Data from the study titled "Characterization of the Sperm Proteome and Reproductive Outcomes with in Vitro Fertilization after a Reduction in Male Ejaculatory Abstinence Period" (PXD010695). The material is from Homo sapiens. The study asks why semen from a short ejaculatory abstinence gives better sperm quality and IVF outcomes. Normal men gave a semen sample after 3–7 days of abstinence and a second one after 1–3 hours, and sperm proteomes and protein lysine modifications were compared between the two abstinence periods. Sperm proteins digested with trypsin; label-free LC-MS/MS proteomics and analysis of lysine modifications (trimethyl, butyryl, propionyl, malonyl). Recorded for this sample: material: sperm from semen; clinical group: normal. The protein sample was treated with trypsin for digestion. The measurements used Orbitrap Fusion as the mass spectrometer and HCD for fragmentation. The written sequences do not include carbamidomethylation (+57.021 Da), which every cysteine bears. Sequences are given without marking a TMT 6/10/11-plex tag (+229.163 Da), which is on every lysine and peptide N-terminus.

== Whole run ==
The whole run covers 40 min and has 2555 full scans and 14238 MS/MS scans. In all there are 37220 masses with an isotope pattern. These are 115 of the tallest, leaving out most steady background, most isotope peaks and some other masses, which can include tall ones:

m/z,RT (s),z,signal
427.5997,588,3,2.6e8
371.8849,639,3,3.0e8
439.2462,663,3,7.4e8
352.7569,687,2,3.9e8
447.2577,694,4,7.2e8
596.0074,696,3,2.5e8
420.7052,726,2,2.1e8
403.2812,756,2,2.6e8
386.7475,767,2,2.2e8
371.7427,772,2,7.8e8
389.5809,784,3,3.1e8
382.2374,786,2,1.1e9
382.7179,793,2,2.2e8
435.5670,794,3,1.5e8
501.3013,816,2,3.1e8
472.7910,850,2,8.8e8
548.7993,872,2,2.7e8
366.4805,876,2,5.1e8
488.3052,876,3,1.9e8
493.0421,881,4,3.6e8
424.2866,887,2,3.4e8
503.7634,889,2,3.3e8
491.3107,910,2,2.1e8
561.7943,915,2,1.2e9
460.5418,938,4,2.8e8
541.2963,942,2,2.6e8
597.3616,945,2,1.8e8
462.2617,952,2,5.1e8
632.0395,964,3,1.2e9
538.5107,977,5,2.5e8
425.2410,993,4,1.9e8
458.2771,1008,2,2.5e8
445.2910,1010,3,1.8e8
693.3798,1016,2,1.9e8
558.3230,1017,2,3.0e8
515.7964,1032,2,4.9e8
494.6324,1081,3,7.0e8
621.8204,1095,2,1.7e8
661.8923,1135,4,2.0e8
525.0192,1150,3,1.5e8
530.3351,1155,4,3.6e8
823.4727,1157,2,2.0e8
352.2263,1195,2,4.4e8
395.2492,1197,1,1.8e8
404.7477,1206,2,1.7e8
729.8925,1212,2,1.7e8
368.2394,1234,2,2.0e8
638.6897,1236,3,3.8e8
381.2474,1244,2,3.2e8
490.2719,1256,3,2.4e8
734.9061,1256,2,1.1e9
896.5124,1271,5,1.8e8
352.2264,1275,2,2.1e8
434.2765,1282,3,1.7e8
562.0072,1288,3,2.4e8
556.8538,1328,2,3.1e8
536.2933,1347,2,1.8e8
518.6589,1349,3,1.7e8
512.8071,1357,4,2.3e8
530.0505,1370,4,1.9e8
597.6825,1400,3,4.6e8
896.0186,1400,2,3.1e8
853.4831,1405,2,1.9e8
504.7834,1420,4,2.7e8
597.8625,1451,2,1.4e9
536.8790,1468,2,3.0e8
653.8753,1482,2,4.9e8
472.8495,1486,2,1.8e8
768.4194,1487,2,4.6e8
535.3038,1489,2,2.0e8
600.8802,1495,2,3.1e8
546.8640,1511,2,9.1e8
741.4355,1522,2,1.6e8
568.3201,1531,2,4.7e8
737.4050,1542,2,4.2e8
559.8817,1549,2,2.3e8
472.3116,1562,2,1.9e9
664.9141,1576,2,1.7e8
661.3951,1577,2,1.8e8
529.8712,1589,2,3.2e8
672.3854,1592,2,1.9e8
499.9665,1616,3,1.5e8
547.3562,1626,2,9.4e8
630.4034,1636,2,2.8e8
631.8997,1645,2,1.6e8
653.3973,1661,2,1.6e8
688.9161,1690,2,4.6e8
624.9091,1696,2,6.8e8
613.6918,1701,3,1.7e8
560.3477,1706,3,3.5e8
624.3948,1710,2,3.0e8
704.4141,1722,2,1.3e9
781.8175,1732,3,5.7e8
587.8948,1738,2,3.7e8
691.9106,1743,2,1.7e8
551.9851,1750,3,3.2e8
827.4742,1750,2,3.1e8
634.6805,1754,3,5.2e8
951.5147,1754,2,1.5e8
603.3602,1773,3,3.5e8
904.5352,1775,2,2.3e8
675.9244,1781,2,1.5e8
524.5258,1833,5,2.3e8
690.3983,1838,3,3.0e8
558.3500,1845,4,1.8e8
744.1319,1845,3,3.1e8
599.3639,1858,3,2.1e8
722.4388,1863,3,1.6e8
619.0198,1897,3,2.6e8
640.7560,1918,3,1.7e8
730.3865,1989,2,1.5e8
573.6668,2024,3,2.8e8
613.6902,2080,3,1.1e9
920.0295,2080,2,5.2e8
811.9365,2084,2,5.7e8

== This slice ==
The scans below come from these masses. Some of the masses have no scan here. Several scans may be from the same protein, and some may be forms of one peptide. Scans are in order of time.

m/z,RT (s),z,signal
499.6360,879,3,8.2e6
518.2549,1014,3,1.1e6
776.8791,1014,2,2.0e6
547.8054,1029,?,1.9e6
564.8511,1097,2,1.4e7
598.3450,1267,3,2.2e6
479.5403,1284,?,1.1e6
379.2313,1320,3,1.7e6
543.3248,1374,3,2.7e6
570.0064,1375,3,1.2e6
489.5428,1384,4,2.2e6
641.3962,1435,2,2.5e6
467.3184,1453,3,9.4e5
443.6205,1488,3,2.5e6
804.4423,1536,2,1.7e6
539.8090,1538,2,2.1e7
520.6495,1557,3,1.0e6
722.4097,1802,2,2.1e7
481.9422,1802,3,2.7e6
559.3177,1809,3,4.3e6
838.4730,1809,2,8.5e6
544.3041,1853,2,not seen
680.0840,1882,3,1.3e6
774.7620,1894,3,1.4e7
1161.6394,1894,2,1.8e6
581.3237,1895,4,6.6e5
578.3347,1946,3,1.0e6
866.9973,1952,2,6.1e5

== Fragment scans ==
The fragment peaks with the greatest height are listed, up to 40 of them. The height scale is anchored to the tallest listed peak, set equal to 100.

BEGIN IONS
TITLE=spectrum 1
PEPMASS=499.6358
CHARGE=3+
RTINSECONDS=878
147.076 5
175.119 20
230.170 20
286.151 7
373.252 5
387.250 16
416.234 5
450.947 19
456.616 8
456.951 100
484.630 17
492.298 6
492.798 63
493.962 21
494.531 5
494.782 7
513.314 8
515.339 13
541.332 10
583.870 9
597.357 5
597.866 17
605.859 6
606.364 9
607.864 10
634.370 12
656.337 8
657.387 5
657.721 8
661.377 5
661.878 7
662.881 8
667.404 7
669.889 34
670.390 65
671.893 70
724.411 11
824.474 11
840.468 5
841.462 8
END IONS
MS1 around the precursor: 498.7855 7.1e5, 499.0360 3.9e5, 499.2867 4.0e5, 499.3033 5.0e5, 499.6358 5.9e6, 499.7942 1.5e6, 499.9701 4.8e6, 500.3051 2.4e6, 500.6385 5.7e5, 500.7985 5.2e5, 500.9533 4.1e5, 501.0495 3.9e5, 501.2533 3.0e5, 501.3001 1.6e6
Call: GEKPNPLRQ
Confidence: 99%
Protein: Platelet-activating factor acetylhydrolase IB subunit alpha2 (PAFAH1B2, P68402)
Assignments: 147.08 [y1]; 230.17 [tag ion]; 286.15 [y2-17]; 387.25 [b3^2]; 416.23 [b2]; 492.80 [b5^2]; 493.96 [precursor-17^3]; 513.31 [y4]; 597.87 [b7^2]; 605.86 [y8^2]; 667.40 [b8-17^2]; 724.41 [y6]

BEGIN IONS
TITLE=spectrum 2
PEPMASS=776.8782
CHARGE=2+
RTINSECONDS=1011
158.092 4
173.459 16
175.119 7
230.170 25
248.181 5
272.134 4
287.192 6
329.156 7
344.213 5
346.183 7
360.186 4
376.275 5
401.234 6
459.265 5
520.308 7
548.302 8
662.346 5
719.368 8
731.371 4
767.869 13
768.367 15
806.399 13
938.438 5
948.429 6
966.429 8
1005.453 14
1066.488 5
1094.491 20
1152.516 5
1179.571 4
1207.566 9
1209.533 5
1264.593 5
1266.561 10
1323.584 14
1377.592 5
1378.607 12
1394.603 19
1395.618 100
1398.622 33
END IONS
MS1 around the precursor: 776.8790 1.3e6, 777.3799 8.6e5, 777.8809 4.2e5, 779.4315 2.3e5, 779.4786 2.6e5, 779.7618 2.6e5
Call: GGGFGGGSCQLGGGR
Confidence: 99%
Protein: Keratin, type I cytoskeletal 13 (KRT13, P13646) (or a close relative), a common contaminant
Assignments: 158.09 [y1-17]; 175.12 [y1]; 230.17 [tag ion]; 272.13 [y3-17]; 287.19 [b1]; 329.16 [y4-17]; 344.21 [b2]; 346.18 [y4]; 401.23 [b3]; 459.27 [y5]; 520.31 [a4]; 548.30 [b4]; 662.35 [b6]; 719.37 [b7]; 767.87 [precursor-18^2]; 768.37 [precursor-17^2]; 806.40 [b8]; 938.44 [a9]; 948.43 [y10]; 966.43 [b9]; 1005.45 [y11]; 1066.49 [a10]; 1094.49 [b10]; 1152.52 [y12]; 1179.57 [a11]; 1207.57 [b11]; 1209.53 [y13]; 1264.59 [b12]; 1266.56 [y14]

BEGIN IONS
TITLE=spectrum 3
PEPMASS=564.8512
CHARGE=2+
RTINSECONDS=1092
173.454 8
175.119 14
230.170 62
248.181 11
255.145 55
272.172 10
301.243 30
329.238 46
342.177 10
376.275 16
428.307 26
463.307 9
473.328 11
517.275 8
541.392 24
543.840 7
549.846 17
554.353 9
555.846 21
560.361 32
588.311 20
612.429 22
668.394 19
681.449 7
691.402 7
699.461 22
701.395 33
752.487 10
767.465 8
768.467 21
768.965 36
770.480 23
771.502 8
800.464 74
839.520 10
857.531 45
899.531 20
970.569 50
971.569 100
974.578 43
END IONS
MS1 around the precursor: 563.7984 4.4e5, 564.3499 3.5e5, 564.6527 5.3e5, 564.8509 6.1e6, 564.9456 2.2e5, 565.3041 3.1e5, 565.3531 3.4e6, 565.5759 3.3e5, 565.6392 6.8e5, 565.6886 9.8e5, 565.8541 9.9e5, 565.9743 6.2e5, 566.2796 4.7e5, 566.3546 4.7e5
Call: VVLASASPR
Confidence: 99%
Protein: Probable bifunctional dTTP/UTP pyrophosphatase/methyltransferase protein (ASMTL, O95671)
Assignments: 175.12 [y1]; 230.17 [tag ion]; 255.15 [y2-17]; 272.17 [y2]; 301.24 [a1]; 329.24 [b1]; 342.18 [y3-17]; 428.31 [b2]; 517.28 [y5]; 541.39 [b3]; 555.85 [precursor-18^2]; 588.31 [y6]; 612.43 [b4]; 681.45 [b5-18]; 699.46 [b5]; 701.40 [y7]; 752.49 [b6-18]; 800.46 [y8]; 839.52 [b7-18]; 857.53 [b7]

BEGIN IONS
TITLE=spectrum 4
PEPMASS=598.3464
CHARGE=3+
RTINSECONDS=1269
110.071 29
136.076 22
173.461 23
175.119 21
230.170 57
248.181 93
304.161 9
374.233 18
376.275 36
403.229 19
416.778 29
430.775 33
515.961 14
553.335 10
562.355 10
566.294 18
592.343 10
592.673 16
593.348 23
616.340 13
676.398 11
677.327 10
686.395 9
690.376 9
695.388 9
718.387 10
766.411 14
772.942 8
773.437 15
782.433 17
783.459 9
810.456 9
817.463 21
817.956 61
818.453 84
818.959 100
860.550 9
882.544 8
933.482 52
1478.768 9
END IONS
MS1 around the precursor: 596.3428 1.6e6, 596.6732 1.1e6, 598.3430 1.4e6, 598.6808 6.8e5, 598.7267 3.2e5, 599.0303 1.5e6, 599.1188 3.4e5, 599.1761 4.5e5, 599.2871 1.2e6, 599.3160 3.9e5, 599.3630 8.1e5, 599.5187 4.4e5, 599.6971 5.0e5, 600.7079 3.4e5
Call: CKIPCNWK
Confidence: 99%
Protein: Pleiotrophin (PTN, P21246)
Assignments: 230.17 [tag ion]; 374.23 [b2^2]; 376.28 [y1]; 430.78 [b3^2]; 562.36 [y2]; 592.34 [precursor-18^3]; 592.67 [precursor-17^3]; 616.34 [b6^2]; 676.40 [y3]; 860.55 [b3]; 933.48 [y5]

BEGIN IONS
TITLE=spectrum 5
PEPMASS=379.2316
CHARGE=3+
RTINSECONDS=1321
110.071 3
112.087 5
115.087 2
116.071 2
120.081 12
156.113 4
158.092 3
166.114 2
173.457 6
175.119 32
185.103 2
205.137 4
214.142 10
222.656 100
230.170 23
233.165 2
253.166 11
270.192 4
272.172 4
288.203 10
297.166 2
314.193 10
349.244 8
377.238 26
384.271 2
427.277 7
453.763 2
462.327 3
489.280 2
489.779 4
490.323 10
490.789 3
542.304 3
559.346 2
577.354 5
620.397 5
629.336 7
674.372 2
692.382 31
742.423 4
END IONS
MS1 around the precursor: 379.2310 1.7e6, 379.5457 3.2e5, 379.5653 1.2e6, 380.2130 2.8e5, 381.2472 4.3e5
Call: FLSDLRR
Confidence: 99%
Protein: E3 ubiquitin-protein ligase RNF213 (RNF213, Q63HN8) (or a close relative)
Assignments: 112.09 [immonium R-17]; 120.08 [immonium F]; 158.09 [y1-17]; 166.11 [y2^2]; 175.12 [y1]; 214.14 [y3-17^2]; 222.66 [y3^2]; 230.17 [tag ion]; 270.19 [internal LR]; 314.19 [y2-17]; 349.24 [a1]; 377.24 [b1]; 427.28 [y3-17]; 462.33 [a2]; 490.32 [b2]; 542.30 [y4-17]; 559.35 [b3-18]; 577.35 [b3]; 629.34 [y5-17]; 674.37 [b4-18]; 692.38 [b4]; 742.42 [y6-17]

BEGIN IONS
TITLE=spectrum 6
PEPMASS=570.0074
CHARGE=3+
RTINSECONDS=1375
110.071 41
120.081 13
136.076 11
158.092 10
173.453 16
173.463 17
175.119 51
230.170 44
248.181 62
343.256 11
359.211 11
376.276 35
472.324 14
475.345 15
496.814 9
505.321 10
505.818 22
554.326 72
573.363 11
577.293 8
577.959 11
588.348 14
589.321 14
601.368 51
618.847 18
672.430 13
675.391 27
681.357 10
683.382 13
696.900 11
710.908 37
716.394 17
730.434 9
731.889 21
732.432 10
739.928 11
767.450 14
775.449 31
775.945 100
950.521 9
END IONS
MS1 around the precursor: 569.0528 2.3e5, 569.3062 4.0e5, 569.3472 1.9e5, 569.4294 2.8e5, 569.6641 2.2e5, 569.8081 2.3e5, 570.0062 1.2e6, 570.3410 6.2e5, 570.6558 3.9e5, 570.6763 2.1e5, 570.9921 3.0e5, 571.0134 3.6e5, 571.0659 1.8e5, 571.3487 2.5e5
Call: LKYEN(deam)ELALR
Confidence: 99%
Protein: Keratin, type I cytoskeletal 13 (KRT13, P13646) (or a close relative), a common contaminant
Assignments: 136.08 [immonium Y]; 158.09 [y1-17]; 175.12 [y1]; 230.17 [tag ion]; 343.26 [b1]; 472.32 [y4]; 496.81 [b4^2]; 554.33 [b5^2]; 601.37 [y5]; 618.85 [b6^2]; 675.39 [b7^2]; 683.38 [y9^2]; 710.91 [b8^2]; 716.39 [y6]; 767.45 [b9^2]

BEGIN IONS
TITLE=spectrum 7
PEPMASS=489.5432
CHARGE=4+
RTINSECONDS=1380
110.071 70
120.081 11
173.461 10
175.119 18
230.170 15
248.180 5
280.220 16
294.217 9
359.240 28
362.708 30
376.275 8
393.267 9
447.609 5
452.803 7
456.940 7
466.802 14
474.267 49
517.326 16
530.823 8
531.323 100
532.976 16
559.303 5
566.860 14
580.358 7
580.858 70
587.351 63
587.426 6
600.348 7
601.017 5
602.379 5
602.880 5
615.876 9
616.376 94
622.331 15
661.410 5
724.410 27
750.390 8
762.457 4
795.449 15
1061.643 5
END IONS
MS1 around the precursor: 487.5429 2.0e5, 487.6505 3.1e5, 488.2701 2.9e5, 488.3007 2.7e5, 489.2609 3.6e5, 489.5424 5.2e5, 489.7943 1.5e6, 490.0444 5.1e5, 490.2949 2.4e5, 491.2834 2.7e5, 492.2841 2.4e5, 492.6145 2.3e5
Call: KPTFEVAHLDLAR
Confidence: 99%
Protein: Antiviral innate immune response effector IFIT1 (IFIT1, P09914)
Assignments: 110.07 [immonium H]; 120.08 [immonium F]; 175.12 [y1]; 230.17 [tag ion]; 294.22 [b1^2]; 359.24 [y3]; 362.71 [y6^2]; 393.27 [b3^2]; 456.94 [b8^3]; 466.80 [b4^2]; 474.27 [y4]; 531.32 [b5^2]; 532.98 [b10^3]; 580.86 [b6^2]; 587.35 [y5]; 587.43 [b1]; 616.38 [b7^2]; 724.41 [y6]; 795.45 [y7]; 1061.64 [b5]

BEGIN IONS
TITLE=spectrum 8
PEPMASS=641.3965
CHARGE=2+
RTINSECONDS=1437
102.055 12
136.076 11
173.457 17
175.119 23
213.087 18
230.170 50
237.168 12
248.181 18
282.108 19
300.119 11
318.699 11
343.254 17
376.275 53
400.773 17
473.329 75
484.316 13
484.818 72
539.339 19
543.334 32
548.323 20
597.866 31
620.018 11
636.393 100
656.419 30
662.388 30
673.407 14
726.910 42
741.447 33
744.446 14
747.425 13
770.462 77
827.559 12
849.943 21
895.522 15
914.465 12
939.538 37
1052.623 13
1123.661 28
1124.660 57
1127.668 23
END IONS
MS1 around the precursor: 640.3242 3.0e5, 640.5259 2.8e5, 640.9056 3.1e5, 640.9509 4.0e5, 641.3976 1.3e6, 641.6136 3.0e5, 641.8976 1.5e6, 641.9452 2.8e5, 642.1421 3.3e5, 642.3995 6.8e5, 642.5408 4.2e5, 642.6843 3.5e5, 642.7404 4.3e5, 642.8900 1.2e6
Call: LGGGLNPGLVR
Confidence: 90%
Protein: WD repeat-containing protein 81 (WDR81, Q562E7)
Assignments: 175.12 [y1]; 230.17 [tag ion]; 343.25 [b1]; 741.45 [b6]; 895.52 [b8]; 939.54 [y10]

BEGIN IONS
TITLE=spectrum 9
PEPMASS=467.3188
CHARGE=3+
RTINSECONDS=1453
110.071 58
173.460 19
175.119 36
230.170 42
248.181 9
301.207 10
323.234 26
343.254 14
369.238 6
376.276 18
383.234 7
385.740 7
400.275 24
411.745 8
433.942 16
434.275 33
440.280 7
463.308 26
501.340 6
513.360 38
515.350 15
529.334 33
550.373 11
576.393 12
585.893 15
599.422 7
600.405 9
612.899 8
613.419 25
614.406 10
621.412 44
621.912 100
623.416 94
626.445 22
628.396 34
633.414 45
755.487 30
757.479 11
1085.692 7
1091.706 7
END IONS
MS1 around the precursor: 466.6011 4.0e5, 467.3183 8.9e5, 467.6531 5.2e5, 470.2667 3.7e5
Call: AVILELKR
Confidence: 99%
Protein: Thimet oligopeptidase (THOP1, P52888)
Assignments: 175.12 [y1]; 230.17 [tag ion]; 301.21 [b1]; 323.23 [y3^2]; 400.28 [b2]; 513.36 [b3]; 515.35 [y2-17]; 550.37 [y7^2]; 613.42 [b7^2]; 626.45 [b4]; 755.49 [b5]; 757.48 [y4-17]

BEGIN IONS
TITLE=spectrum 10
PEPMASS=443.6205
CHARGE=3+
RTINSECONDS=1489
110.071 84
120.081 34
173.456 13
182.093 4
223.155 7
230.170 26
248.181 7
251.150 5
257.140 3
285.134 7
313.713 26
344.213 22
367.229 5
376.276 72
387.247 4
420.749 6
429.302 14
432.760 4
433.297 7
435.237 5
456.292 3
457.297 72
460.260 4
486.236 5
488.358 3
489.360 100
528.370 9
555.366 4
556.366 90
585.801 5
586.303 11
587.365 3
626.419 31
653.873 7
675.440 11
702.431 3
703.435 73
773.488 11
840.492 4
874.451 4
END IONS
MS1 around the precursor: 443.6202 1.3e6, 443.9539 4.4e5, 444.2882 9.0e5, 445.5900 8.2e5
Call: NLVFHLK
Confidence: 99%
Protein: Interferon-induced GTP-binding protein Mx1 (MX1, P20591)
Assignments: 110.07 [immonium H]; 120.08 [immonium F]; 223.16 [internal HL-28]; 230.17 [tag ion]; 251.15 [internal HL]; 257.14 [internal FH-28]; 285.13 [internal FH]; 313.71 [y3^2]; 344.21 [b1]; 376.28 [y1]; 387.25 [y4^2]; 420.75 [b5^2]; 429.30 [a2]; 457.30 [b2]; 489.36 [y2]; 528.37 [a3]; 556.37 [b3]; 626.42 [y3]; 675.44 [a4]; 703.44 [b4]; 773.49 [y4]; 840.49 [b5]

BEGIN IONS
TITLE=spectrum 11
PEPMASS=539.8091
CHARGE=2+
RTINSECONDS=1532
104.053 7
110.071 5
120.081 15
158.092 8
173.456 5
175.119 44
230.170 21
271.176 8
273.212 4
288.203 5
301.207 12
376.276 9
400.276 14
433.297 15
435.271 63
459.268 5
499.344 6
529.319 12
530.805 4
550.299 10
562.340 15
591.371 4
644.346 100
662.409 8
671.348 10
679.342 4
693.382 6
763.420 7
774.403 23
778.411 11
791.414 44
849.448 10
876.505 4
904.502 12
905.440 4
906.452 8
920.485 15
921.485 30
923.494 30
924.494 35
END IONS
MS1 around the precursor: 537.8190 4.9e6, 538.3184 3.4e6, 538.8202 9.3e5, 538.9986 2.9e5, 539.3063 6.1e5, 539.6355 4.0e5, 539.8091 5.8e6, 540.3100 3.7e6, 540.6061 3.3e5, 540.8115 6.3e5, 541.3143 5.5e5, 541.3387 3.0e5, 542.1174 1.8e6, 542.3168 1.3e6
Call: AVEDFLR
Confidence: 99%
Protein: Presequence protease, mitochondrial (PITRM1, Q5JRX3)
Assignments: 120.08 [immonium F]; 158.09 [y1-17]; 175.12 [y1]; 230.17 [tag ion]; 271.18 [y2-17]; 273.21 [a1]; 288.20 [y2]; 301.21 [b1]; 400.28 [b2]; 435.27 [y3]; 529.32 [b3]; 530.81 [precursor-18^2]; 550.30 [y4]; 644.35 [b4]; 679.34 [y5]; 763.42 [a5]; 778.41 [y6]; 791.41 [b5]; 876.51 [a6]; 904.50 [b6]

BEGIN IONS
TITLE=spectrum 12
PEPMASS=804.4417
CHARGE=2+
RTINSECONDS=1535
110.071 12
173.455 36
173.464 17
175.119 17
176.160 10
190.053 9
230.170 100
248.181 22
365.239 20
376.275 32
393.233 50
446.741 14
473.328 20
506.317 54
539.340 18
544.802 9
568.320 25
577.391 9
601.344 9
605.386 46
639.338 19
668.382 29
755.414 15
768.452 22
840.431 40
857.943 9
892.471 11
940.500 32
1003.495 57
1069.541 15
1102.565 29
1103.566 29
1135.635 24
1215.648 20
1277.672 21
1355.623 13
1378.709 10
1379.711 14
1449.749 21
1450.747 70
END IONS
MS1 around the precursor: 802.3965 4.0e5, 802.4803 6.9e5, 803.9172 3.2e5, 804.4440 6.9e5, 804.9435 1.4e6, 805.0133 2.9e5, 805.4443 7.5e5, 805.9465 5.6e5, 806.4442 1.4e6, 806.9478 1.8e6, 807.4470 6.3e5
Call: YLVYGDEYK
Confidence: 99%
Protein: E3 ubiquitin-protein ligase RNF213 (RNF213, Q63HN8)
Assignments: 230.17 [tag ion]; 365.24 [a1]; 376.28 [y1]; 393.23 [b1]; 506.32 [b2]; 539.34 [y2]; 577.39 [a3]; 605.39 [b3]; 668.38 [y3]; 768.45 [b4]; 840.43 [y5]; 940.50 [b6]; 1003.50 [y6]; 1069.54 [b7]; 1102.57 [y7]; 1103.57 [y7+i]; 1215.65 [y8]

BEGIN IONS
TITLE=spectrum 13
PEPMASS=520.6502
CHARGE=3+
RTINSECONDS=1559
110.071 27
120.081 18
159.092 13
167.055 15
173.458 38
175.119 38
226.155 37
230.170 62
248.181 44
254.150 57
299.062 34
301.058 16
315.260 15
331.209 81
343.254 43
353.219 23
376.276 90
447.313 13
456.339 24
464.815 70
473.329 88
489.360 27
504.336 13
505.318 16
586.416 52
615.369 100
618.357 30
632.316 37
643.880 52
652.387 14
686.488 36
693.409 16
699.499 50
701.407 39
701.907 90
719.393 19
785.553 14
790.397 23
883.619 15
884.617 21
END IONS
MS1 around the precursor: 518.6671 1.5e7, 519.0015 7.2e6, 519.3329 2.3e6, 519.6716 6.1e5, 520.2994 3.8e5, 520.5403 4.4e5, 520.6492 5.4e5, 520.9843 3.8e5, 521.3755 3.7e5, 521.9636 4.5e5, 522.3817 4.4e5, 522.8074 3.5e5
Call: LKLDWDGVR
Confidence: 95%
Protein: Lysophosphatidylcholine acyltransferase 2 (LPCAT2, Q7L5N7)
Assignments: 159.09 [immonium W]; 175.12 [y1]; 230.17 [tag ion]; 315.26 [a1]; 331.21 [y3]; 343.25 [b1]; 464.82 [b4^2]; 615.37 [b6^2]; 632.32 [y5]; 643.88 [b7^2]; 693.41 [b8^2]

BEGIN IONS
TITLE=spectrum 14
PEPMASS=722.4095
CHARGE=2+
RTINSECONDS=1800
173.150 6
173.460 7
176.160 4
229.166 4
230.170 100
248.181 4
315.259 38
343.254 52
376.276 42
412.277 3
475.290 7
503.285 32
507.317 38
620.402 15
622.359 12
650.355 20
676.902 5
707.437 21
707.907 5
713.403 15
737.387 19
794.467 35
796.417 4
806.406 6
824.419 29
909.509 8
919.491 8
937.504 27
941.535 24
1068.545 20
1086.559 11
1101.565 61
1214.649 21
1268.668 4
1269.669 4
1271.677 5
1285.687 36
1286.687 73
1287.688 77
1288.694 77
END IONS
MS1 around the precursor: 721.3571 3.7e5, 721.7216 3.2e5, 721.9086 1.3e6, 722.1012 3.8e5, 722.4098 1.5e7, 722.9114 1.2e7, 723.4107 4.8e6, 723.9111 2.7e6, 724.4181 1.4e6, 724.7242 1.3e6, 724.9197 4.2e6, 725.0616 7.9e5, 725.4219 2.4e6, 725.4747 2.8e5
Call: ICFSSIMK
Confidence: 99%
Protein: Actin-related protein T3 (ACTRT3, Q9BYD9)
Assignments: 230.17 [tag ion]; 315.26 [a1]; 343.25 [b1]; 376.28 [y1]; 475.29 [a2]; 503.29 [b2]; 507.32 [y2]; 620.40 [y3]; 622.36 [a3]; 650.36 [b3]; 707.44 [y4]; 713.40 [precursor-18^2]; 737.39 [b4]; 794.47 [y5]; 806.41 [b5-18]; 824.42 [b5]; 909.51 [a6]; 919.49 [b6-18]; 937.50 [b6]; 941.54 [y6]; 1068.55 [b7]; 1101.57 [y7]

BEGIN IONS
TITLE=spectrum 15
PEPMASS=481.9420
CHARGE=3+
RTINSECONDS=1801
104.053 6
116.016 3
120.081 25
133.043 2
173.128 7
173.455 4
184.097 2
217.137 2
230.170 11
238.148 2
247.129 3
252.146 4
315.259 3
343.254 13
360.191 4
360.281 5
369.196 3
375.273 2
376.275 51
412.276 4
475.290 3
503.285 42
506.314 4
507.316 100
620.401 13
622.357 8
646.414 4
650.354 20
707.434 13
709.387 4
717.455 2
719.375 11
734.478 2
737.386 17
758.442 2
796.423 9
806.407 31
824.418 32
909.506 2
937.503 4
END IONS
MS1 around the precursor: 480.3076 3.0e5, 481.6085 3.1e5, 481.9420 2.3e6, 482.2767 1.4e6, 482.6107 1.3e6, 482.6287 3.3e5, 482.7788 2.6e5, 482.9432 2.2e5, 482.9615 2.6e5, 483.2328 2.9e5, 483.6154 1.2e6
The same neutral mass as scan 14, at another charge and at about the same time. Recurring here: that scan's b3, b4, b5, b6, y1, y2, y3 and y4.
Call: ICFSSIMK
Confidence: 99%
Protein: Actin-related protein T3 (ACTRT3, Q9BYD9)
Assignments: 104.05 [immonium M]; 120.08 [immonium F]; 133.04 [immonium C(cam)]; 230.17 [tag ion]; 315.26 [a1]; 343.25 [b1]; 376.28 [y1]; 475.29 [a2]; 503.29 [b2]; 507.32 [y2]; 620.40 [y3]; 622.36 [a3]; 650.35 [b3]; 707.43 [y4]; 709.39 [a4]; 719.38 [b4-18]; 737.39 [b4]; 796.42 [a5]; 806.41 [b5-18]; 824.42 [b5]; 909.51 [a6]; 937.50 [b6]

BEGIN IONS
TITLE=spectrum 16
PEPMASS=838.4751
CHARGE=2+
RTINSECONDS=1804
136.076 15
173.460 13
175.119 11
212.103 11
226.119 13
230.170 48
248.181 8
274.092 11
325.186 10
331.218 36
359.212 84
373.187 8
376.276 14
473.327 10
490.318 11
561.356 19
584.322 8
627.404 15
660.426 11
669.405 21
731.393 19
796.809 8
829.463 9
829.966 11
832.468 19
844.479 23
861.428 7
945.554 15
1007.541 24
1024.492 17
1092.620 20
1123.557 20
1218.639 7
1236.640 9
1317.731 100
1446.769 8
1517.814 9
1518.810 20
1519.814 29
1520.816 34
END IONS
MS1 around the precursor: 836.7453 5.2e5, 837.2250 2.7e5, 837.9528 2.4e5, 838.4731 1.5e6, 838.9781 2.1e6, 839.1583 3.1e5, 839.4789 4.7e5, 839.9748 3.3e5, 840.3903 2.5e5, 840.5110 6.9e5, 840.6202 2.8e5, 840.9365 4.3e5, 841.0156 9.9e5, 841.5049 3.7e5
Call: EPQFIYPNIIGR
Confidence: 99%
Protein: Actin-related protein T3 (ACTRT3, Q9BYD9)
Assignments: 136.08 [immonium Y]; 175.12 [y1]; 212.10 [internal PN]; 226.12 [internal PQ]; 230.17 [tag ion]; 325.19 [internal PNI]; 331.22 [a1]; 359.21 [b1]; 373.19 [internal PQF]; 584.32 [b3]; 669.41 [y6]; 731.39 [b4]; 829.46 [precursor-18^2]; 829.97 [precursor-17^2]; 832.47 [y7]; 844.48 [b5]; 945.55 [y8]; 1007.54 [b6]; 1092.62 [y9]; 1218.64 [b8]; 1317.73 [y11]

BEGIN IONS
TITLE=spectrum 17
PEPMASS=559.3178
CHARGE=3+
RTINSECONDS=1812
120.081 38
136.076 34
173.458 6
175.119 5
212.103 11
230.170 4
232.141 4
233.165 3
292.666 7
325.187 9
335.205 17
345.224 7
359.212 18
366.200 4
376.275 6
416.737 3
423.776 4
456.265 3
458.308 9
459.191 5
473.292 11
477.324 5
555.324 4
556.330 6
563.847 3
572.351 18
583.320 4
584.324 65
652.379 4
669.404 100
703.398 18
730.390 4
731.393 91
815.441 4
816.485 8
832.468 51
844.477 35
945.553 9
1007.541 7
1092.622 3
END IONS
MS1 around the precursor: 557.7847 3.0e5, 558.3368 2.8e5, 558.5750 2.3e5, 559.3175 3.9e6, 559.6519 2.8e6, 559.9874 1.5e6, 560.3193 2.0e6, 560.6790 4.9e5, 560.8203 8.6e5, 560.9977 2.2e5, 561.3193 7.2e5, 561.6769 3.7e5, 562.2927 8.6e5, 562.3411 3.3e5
Same neutral mass as scan 16, at another charge and at about the same time. Recurring here: scan 16's b4, b5, b6, y1, y6, y7, y8 and y9.
Call: EPQFIYPNIIGR
Confidence: 99%
Protein: Actin-related protein T3 (ACTRT3, Q9BYD9)
Assignments: 120.08 [immonium F]; 136.08 [immonium Y]; 175.12 [y1]; 212.10 [internal PN]; 230.17 [tag ion]; 232.14 [y2]; 325.19 [internal PNI]; 335.21 [y6^2]; 345.22 [y3]; 359.21 [b1]; 416.74 [y7^2]; 456.27 [b2]; 458.31 [y4]; 555.32 [y5-17]; 556.33 [a3]; 572.35 [y5]; 584.32 [b3]; 652.38 [y6-17]; 669.40 [y6]; 703.40 [a4]; 731.39 [b4]; 815.44 [y7-17]; 816.49 [a5]; 832.47 [y7]; 844.48 [b5]; 945.55 [y8]; 1007.54 [b6]; 1092.62 [y9]

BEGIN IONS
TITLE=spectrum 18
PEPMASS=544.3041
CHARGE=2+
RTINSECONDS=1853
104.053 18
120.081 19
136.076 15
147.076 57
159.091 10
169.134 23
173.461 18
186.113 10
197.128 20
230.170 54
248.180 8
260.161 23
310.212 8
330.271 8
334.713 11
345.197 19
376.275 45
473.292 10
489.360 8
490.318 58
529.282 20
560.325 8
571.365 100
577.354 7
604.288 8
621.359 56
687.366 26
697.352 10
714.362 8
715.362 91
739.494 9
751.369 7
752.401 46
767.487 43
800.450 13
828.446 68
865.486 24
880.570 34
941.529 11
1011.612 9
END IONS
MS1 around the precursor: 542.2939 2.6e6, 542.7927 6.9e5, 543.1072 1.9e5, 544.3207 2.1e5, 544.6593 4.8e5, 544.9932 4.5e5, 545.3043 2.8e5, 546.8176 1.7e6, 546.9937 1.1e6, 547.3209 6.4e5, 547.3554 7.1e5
Call: DPSWIIQ
Confidence: 95%
Protein: Presequence protease, mitochondrial (PITRM1, Q5JRX3)
Assignments: 147.08 [y1]; 159.09 [immonium W]; 230.17 [tag ion]; 260.16 [y2]; 345.20 [b1]; 529.28 [b3]; 687.37 [a4]; 697.35 [b4-18]; 715.36 [b4]; 800.45 [a5]; 828.45 [b5]; 941.53 [b6]

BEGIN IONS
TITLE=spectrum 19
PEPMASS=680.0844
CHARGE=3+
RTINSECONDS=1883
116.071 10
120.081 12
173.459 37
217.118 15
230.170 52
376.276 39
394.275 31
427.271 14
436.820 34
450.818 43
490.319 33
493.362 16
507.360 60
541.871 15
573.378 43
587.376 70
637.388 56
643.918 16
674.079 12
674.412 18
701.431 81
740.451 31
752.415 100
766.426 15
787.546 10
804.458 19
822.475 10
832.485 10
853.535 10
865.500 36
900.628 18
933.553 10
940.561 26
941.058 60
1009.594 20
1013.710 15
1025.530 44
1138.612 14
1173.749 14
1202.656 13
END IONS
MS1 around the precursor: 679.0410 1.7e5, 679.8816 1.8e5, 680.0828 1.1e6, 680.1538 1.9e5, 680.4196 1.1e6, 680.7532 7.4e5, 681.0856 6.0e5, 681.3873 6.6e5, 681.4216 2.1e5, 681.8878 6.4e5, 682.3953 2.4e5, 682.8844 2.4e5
Call: KLSLLCIDFNK
Confidence: 99%
Protein: Thimet oligopeptidase (THOP1, P52888)
Assignments: 120.08 [immonium F]; 230.17 [tag ion]; 376.28 [y1]; 394.28 [b3^2]; 450.82 [b4^2]; 490.32 [y2]; 507.36 [b5^2]; 587.38 [b6^2]; 637.39 [y3]; 643.92 [b7^2]; 674.08 [precursor-18^3]; 674.41 [precursor-17^3]; 701.43 [b8^2]; 752.42 [y4]; 787.55 [b3]; 865.50 [y5]; 900.63 [b4]; 1013.71 [b5]; 1025.53 [y6]; 1138.61 [y7]; 1173.75 [b6]

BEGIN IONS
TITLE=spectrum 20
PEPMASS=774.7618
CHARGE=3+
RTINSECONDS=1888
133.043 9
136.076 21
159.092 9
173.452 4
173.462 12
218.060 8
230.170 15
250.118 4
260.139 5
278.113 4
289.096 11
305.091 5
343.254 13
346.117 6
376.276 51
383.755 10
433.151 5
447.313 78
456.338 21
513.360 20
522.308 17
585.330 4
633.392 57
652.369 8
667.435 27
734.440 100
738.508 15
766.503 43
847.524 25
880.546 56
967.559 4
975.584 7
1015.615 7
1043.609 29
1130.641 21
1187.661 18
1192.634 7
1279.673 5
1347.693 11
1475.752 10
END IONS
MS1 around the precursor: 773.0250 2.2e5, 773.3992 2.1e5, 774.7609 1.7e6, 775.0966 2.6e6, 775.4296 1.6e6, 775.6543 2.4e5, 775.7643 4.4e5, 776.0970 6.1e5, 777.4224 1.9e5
Call: LLGPGVNYSGCQITWAK
Confidence: 99%
Protein: Signal transducer and activator of transcription 3 (STAT3, P40763)
Assignments: 133.04 [immonium C(cam)]; 136.08 [immonium Y]; 159.09 [immonium W]; 218.06 [internal GC]; 230.17 [tag ion]; 250.12 [internal NY-28]; 278.11 [internal NY]; 289.10 [internal CQ]; 305.09 [internal SGC]; 343.25 [b1]; 346.12 [internal GCQ]; 376.28 [y1]; 433.15 [internal SGCQ]; 447.31 [y2]; 456.34 [b2]; 513.36 [b3]; 633.39 [y3]; 667.44 [b5]; 734.44 [y4]; 738.51 [a6]; 766.50 [b6]; 847.52 [y5]; 880.55 [b7]; 975.58 [y6]; 1015.62 [a8]; 1043.61 [b8]; 1130.64 [b9]; 1187.66 [b10]; 1192.63 [y8]; 1279.67 [y9]; 1347.69 [b11]; 1475.75 [b12]

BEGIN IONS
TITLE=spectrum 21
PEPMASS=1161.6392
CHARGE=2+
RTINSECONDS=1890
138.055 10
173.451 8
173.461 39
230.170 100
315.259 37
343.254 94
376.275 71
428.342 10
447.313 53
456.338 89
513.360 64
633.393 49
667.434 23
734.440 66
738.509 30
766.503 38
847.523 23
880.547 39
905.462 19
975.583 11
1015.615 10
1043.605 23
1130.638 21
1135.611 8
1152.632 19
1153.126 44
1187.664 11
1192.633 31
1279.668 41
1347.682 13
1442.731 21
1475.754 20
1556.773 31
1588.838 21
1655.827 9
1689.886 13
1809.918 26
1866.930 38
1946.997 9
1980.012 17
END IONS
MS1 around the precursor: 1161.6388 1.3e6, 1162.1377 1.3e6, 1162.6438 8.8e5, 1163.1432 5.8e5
The same neutral mass as scan 20, in a different charge state and at about the same time. Recurring here: scan 20's y1, y2, y3, y4, y5, y6, y8 and y9.
Call: LLGPGVNYSGCQITWAK
Confidence: 99%
Protein: Signal transducer and activator of transcription 3 (STAT3, P40763)
Assignments: 230.17 [tag ion]; 315.26 [a1]; 343.25 [b1]; 376.28 [y1]; 428.34 [a2]; 447.31 [y2]; 456.34 [b2]; 513.36 [b3]; 633.39 [y3]; 667.43 [b5]; 734.44 [y4]; 738.51 [a6]; 766.50 [b6]; 847.52 [y5]; 880.55 [b7]; 905.46 [y14^2]; 975.58 [y6]; 1015.62 [a8]; 1043.61 [b8]; 1130.64 [b9]; 1135.61 [y7]; 1152.63 [precursor-18^2]; 1153.13 [precursor-17^2]; 1187.66 [b10]; 1192.63 [y8]; 1279.67 [y9]; 1347.68 [b11]; 1442.73 [y10]; 1475.75 [b12]; 1556.77 [y11]; 1588.84 [b13]; 1655.83 [y12]; 1689.89 [b14]; 1809.92 [y14]; 1866.93 [y15]; 1947.00 [b16]; 1980.01 [y16]

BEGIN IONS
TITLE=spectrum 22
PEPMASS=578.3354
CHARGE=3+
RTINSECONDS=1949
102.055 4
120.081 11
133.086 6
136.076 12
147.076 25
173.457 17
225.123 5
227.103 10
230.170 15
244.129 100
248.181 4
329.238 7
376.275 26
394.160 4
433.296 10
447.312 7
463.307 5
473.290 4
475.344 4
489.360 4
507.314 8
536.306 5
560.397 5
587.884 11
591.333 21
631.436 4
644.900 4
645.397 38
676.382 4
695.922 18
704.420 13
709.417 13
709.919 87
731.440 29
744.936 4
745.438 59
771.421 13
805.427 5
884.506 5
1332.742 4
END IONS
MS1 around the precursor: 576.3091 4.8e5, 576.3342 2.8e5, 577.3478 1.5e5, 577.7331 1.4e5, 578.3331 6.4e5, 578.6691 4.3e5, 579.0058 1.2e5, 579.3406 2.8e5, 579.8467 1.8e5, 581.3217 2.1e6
Call: VFDLLKDEAPQ
Confidence: 99%
Protein: Probable bifunctional dTTP/UTP pyrophosphatase/methyltransferase protein (ASMTL, O95671)
Assignments: 102.06 [immonium E]; 120.08 [immonium F]; 147.08 [y1]; 227.10 [y2-17]; 230.17 [tag ion]; 244.13 [y2]; 329.24 [b1]; 473.29 [internal KD]; 587.88 [b6^2]; 591.33 [b3]; 645.40 [b7^2]; 704.42 [b4]; 709.92 [b8^2]; 745.44 [b9^2]

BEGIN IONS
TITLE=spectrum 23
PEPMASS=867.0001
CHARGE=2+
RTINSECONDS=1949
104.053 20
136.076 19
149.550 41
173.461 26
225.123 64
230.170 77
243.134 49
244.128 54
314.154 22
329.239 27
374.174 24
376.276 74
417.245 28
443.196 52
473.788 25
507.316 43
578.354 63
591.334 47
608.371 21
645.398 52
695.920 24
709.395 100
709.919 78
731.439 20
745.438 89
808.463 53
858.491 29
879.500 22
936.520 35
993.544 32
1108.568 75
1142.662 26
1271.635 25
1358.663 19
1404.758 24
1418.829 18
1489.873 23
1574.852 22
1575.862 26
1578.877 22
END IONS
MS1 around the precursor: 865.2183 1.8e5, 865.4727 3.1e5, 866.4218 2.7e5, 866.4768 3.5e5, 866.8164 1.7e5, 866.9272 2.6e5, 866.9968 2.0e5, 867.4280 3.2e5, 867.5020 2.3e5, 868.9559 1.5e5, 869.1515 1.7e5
Same neutral mass as scan 22, in a different charge state and at about the same time. Recurring here: that scan's b1, b3, b7^2, b8^2, b9^2 and y2.
Call: VFDLLKDEAPQ
Confidence: 98%
Protein: Probable bifunctional dTTP/UTP pyrophosphatase/methyltransferase protein (ASMTL, O95671)
Assignments: 230.17 [tag ion]; 244.13 [y2]; 329.24 [b1]; 591.33 [b3]; 645.40 [b7^2]; 709.92 [b8^2]; 745.44 [b9^2]; 858.49 [precursor-17^2]; 1142.66 [y8]; 1404.76 [y10]; 1418.83 [b8]; 1489.87 [b9]

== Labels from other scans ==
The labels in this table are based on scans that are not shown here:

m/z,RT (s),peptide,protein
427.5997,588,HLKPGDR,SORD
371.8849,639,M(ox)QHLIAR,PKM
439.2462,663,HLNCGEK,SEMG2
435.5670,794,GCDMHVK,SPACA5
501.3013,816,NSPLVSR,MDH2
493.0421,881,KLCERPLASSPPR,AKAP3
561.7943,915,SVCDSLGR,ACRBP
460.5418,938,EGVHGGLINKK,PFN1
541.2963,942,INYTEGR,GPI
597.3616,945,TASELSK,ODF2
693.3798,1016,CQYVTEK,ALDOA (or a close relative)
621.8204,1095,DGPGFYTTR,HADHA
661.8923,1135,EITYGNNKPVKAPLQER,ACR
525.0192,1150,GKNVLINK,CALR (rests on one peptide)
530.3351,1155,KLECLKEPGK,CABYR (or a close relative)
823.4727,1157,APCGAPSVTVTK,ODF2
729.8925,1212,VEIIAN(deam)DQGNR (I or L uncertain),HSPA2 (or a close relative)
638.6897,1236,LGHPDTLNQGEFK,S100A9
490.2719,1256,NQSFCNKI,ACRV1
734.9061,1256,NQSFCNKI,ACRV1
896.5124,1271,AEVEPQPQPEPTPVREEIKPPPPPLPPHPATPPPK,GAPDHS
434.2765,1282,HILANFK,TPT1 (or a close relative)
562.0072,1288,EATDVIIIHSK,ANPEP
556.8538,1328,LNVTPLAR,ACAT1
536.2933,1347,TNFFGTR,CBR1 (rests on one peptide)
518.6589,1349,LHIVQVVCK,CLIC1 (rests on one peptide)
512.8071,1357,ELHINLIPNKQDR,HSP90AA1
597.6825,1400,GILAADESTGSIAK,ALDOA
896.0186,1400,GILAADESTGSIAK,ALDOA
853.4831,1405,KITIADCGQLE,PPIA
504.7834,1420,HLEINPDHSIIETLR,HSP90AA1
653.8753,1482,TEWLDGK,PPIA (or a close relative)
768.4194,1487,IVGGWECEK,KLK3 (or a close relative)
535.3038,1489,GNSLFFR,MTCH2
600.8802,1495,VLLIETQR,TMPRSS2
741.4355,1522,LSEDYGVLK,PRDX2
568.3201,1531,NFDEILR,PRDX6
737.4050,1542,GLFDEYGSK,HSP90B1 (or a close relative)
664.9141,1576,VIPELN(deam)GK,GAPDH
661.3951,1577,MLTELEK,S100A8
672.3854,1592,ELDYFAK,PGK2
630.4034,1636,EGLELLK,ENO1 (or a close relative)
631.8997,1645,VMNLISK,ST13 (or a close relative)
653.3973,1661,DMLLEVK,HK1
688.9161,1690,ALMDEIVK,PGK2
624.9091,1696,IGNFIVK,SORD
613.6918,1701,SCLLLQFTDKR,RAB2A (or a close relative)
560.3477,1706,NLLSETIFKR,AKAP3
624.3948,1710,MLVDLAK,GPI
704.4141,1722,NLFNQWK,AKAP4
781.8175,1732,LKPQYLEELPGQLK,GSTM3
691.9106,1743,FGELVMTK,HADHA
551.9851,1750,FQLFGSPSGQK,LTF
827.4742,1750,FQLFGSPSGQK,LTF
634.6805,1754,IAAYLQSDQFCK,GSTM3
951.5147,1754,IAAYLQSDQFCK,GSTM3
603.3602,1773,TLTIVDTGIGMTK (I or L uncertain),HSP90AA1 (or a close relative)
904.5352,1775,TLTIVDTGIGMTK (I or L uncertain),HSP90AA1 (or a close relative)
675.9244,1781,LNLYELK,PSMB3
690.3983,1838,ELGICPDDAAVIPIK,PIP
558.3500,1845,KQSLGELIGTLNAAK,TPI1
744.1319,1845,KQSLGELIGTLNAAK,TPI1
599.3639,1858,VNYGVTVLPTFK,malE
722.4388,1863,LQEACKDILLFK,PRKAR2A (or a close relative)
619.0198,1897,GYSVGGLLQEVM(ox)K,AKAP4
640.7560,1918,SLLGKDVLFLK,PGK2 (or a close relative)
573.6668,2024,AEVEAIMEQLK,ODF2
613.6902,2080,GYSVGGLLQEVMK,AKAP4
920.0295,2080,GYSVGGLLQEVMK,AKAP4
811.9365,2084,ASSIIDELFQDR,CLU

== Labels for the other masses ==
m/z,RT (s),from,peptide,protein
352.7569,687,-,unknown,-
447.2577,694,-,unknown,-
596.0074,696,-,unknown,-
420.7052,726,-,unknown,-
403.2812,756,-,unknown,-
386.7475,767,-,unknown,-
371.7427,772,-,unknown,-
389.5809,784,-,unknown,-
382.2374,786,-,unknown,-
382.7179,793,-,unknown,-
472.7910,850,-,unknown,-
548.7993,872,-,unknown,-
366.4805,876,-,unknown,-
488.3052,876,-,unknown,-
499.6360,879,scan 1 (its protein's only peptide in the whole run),GEKPNPLRQ,PAFAH1B2 (rests on one peptide)
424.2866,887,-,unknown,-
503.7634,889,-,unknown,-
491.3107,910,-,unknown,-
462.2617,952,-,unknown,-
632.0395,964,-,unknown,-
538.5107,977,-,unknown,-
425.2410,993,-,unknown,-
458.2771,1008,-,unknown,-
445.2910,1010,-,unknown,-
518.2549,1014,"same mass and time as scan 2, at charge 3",GGGFGGGSCQLGGGR,"KRT13 (or a close relative), a contaminant"
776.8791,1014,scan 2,GGGFGGGSCQLGGGR,"KRT13 (or a close relative), a contaminant"
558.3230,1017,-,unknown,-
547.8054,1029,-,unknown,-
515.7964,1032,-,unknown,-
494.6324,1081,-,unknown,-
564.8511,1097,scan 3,VVLASASPR,ASMTL
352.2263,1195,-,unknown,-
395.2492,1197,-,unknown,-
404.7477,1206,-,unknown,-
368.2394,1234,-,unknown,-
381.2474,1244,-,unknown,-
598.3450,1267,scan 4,CKIPCNWK,PTN
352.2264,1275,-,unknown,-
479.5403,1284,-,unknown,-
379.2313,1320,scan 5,FLSDLRR,RNF213 (or a close relative)
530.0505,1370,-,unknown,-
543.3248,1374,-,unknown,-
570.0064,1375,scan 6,LKYEN(deam)ELALR,"KRT13 (or a close relative), a contaminant"
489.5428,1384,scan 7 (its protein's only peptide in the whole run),KPTFEVAHLDLAR,IFIT1 (rests on one peptide)
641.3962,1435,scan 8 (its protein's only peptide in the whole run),LGGGLNPGLVR,WDR81 (rests on one peptide)
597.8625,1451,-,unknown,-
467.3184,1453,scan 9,AVILELKR,THOP1
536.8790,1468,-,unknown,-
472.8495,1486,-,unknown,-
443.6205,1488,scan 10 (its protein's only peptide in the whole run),NLVFHLK,MX1 (rests on one peptide)
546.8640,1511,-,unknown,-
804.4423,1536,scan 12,YLVYGDEYK,RNF213
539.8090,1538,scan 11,AVEDFLR,PITRM1
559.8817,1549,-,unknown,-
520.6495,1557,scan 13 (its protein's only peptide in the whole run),LKLDWDGVR,LPCAT2 (rests on one peptide)
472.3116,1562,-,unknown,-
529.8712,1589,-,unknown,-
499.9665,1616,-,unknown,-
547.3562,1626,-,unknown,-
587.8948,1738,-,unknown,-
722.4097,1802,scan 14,ICFSSIMK,ACTRT3
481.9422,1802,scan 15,ICFSSIMK,ACTRT3
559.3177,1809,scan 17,EPQFIYPNIIGR,ACTRT3
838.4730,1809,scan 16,EPQFIYPNIIGR,ACTRT3
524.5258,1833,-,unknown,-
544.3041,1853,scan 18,DPSWIIQ,PITRM1
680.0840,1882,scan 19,KLSLLCIDFNK,THOP1
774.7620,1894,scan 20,LLGPGVNYSGCQITWAK,STAT3
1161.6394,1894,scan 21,LLGPGVNYSGCQITWAK,STAT3
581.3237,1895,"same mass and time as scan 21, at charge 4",LLGPGVNYSGCQITWAK,STAT3
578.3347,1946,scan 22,VFDLLKDEAPQ,ASMTL
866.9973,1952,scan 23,VFDLLKDEAPQ,ASMTL
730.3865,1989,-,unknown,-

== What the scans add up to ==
- Scans 2 and 6: 2 peptides of Keratin, type I cytoskeletal 13 (KRT13, P13646), a common contaminant. These scans cover residues 13-27 and 192-201 of its 458 residues. 1 of the peptides could also come from a close relative.
- Scans 3, 22 and 23: 2 peptides of Probable bifunctional dTTP/UTP pyrophosphatase/methyltransferase protein (ASMTL, O95671). These scans cover residues 15-23 and 309-319 of its 621 residues.
- Scans 5 and 12: 2 peptides of E3 ubiquitin-protein ligase RNF213 (RNF213, Q63HN8). These scans cover residues 2432-2438 and 4327-4335 of its 5207 residues. 1 of the peptides could also come from a close relative.
- Scans 9 and 19: 2 peptides of Thimet oligopeptidase (THOP1, P52888). These scans cover residues 170-180 and 311-318 of its 689 residues.
- Scans 11 and 18: 2 peptides of Presequence protease, mitochondrial (PITRM1, Q5JRX3). These scans cover residues 795-801 and 1031-1037 of its 1037 residues.
- Scans 14, 15, 16 and 17: 2 peptides of Actin-related protein T3 (ACTRT3, Q9BYD9). These scans cover residues 26-37 and 274-281 of its 372 residues.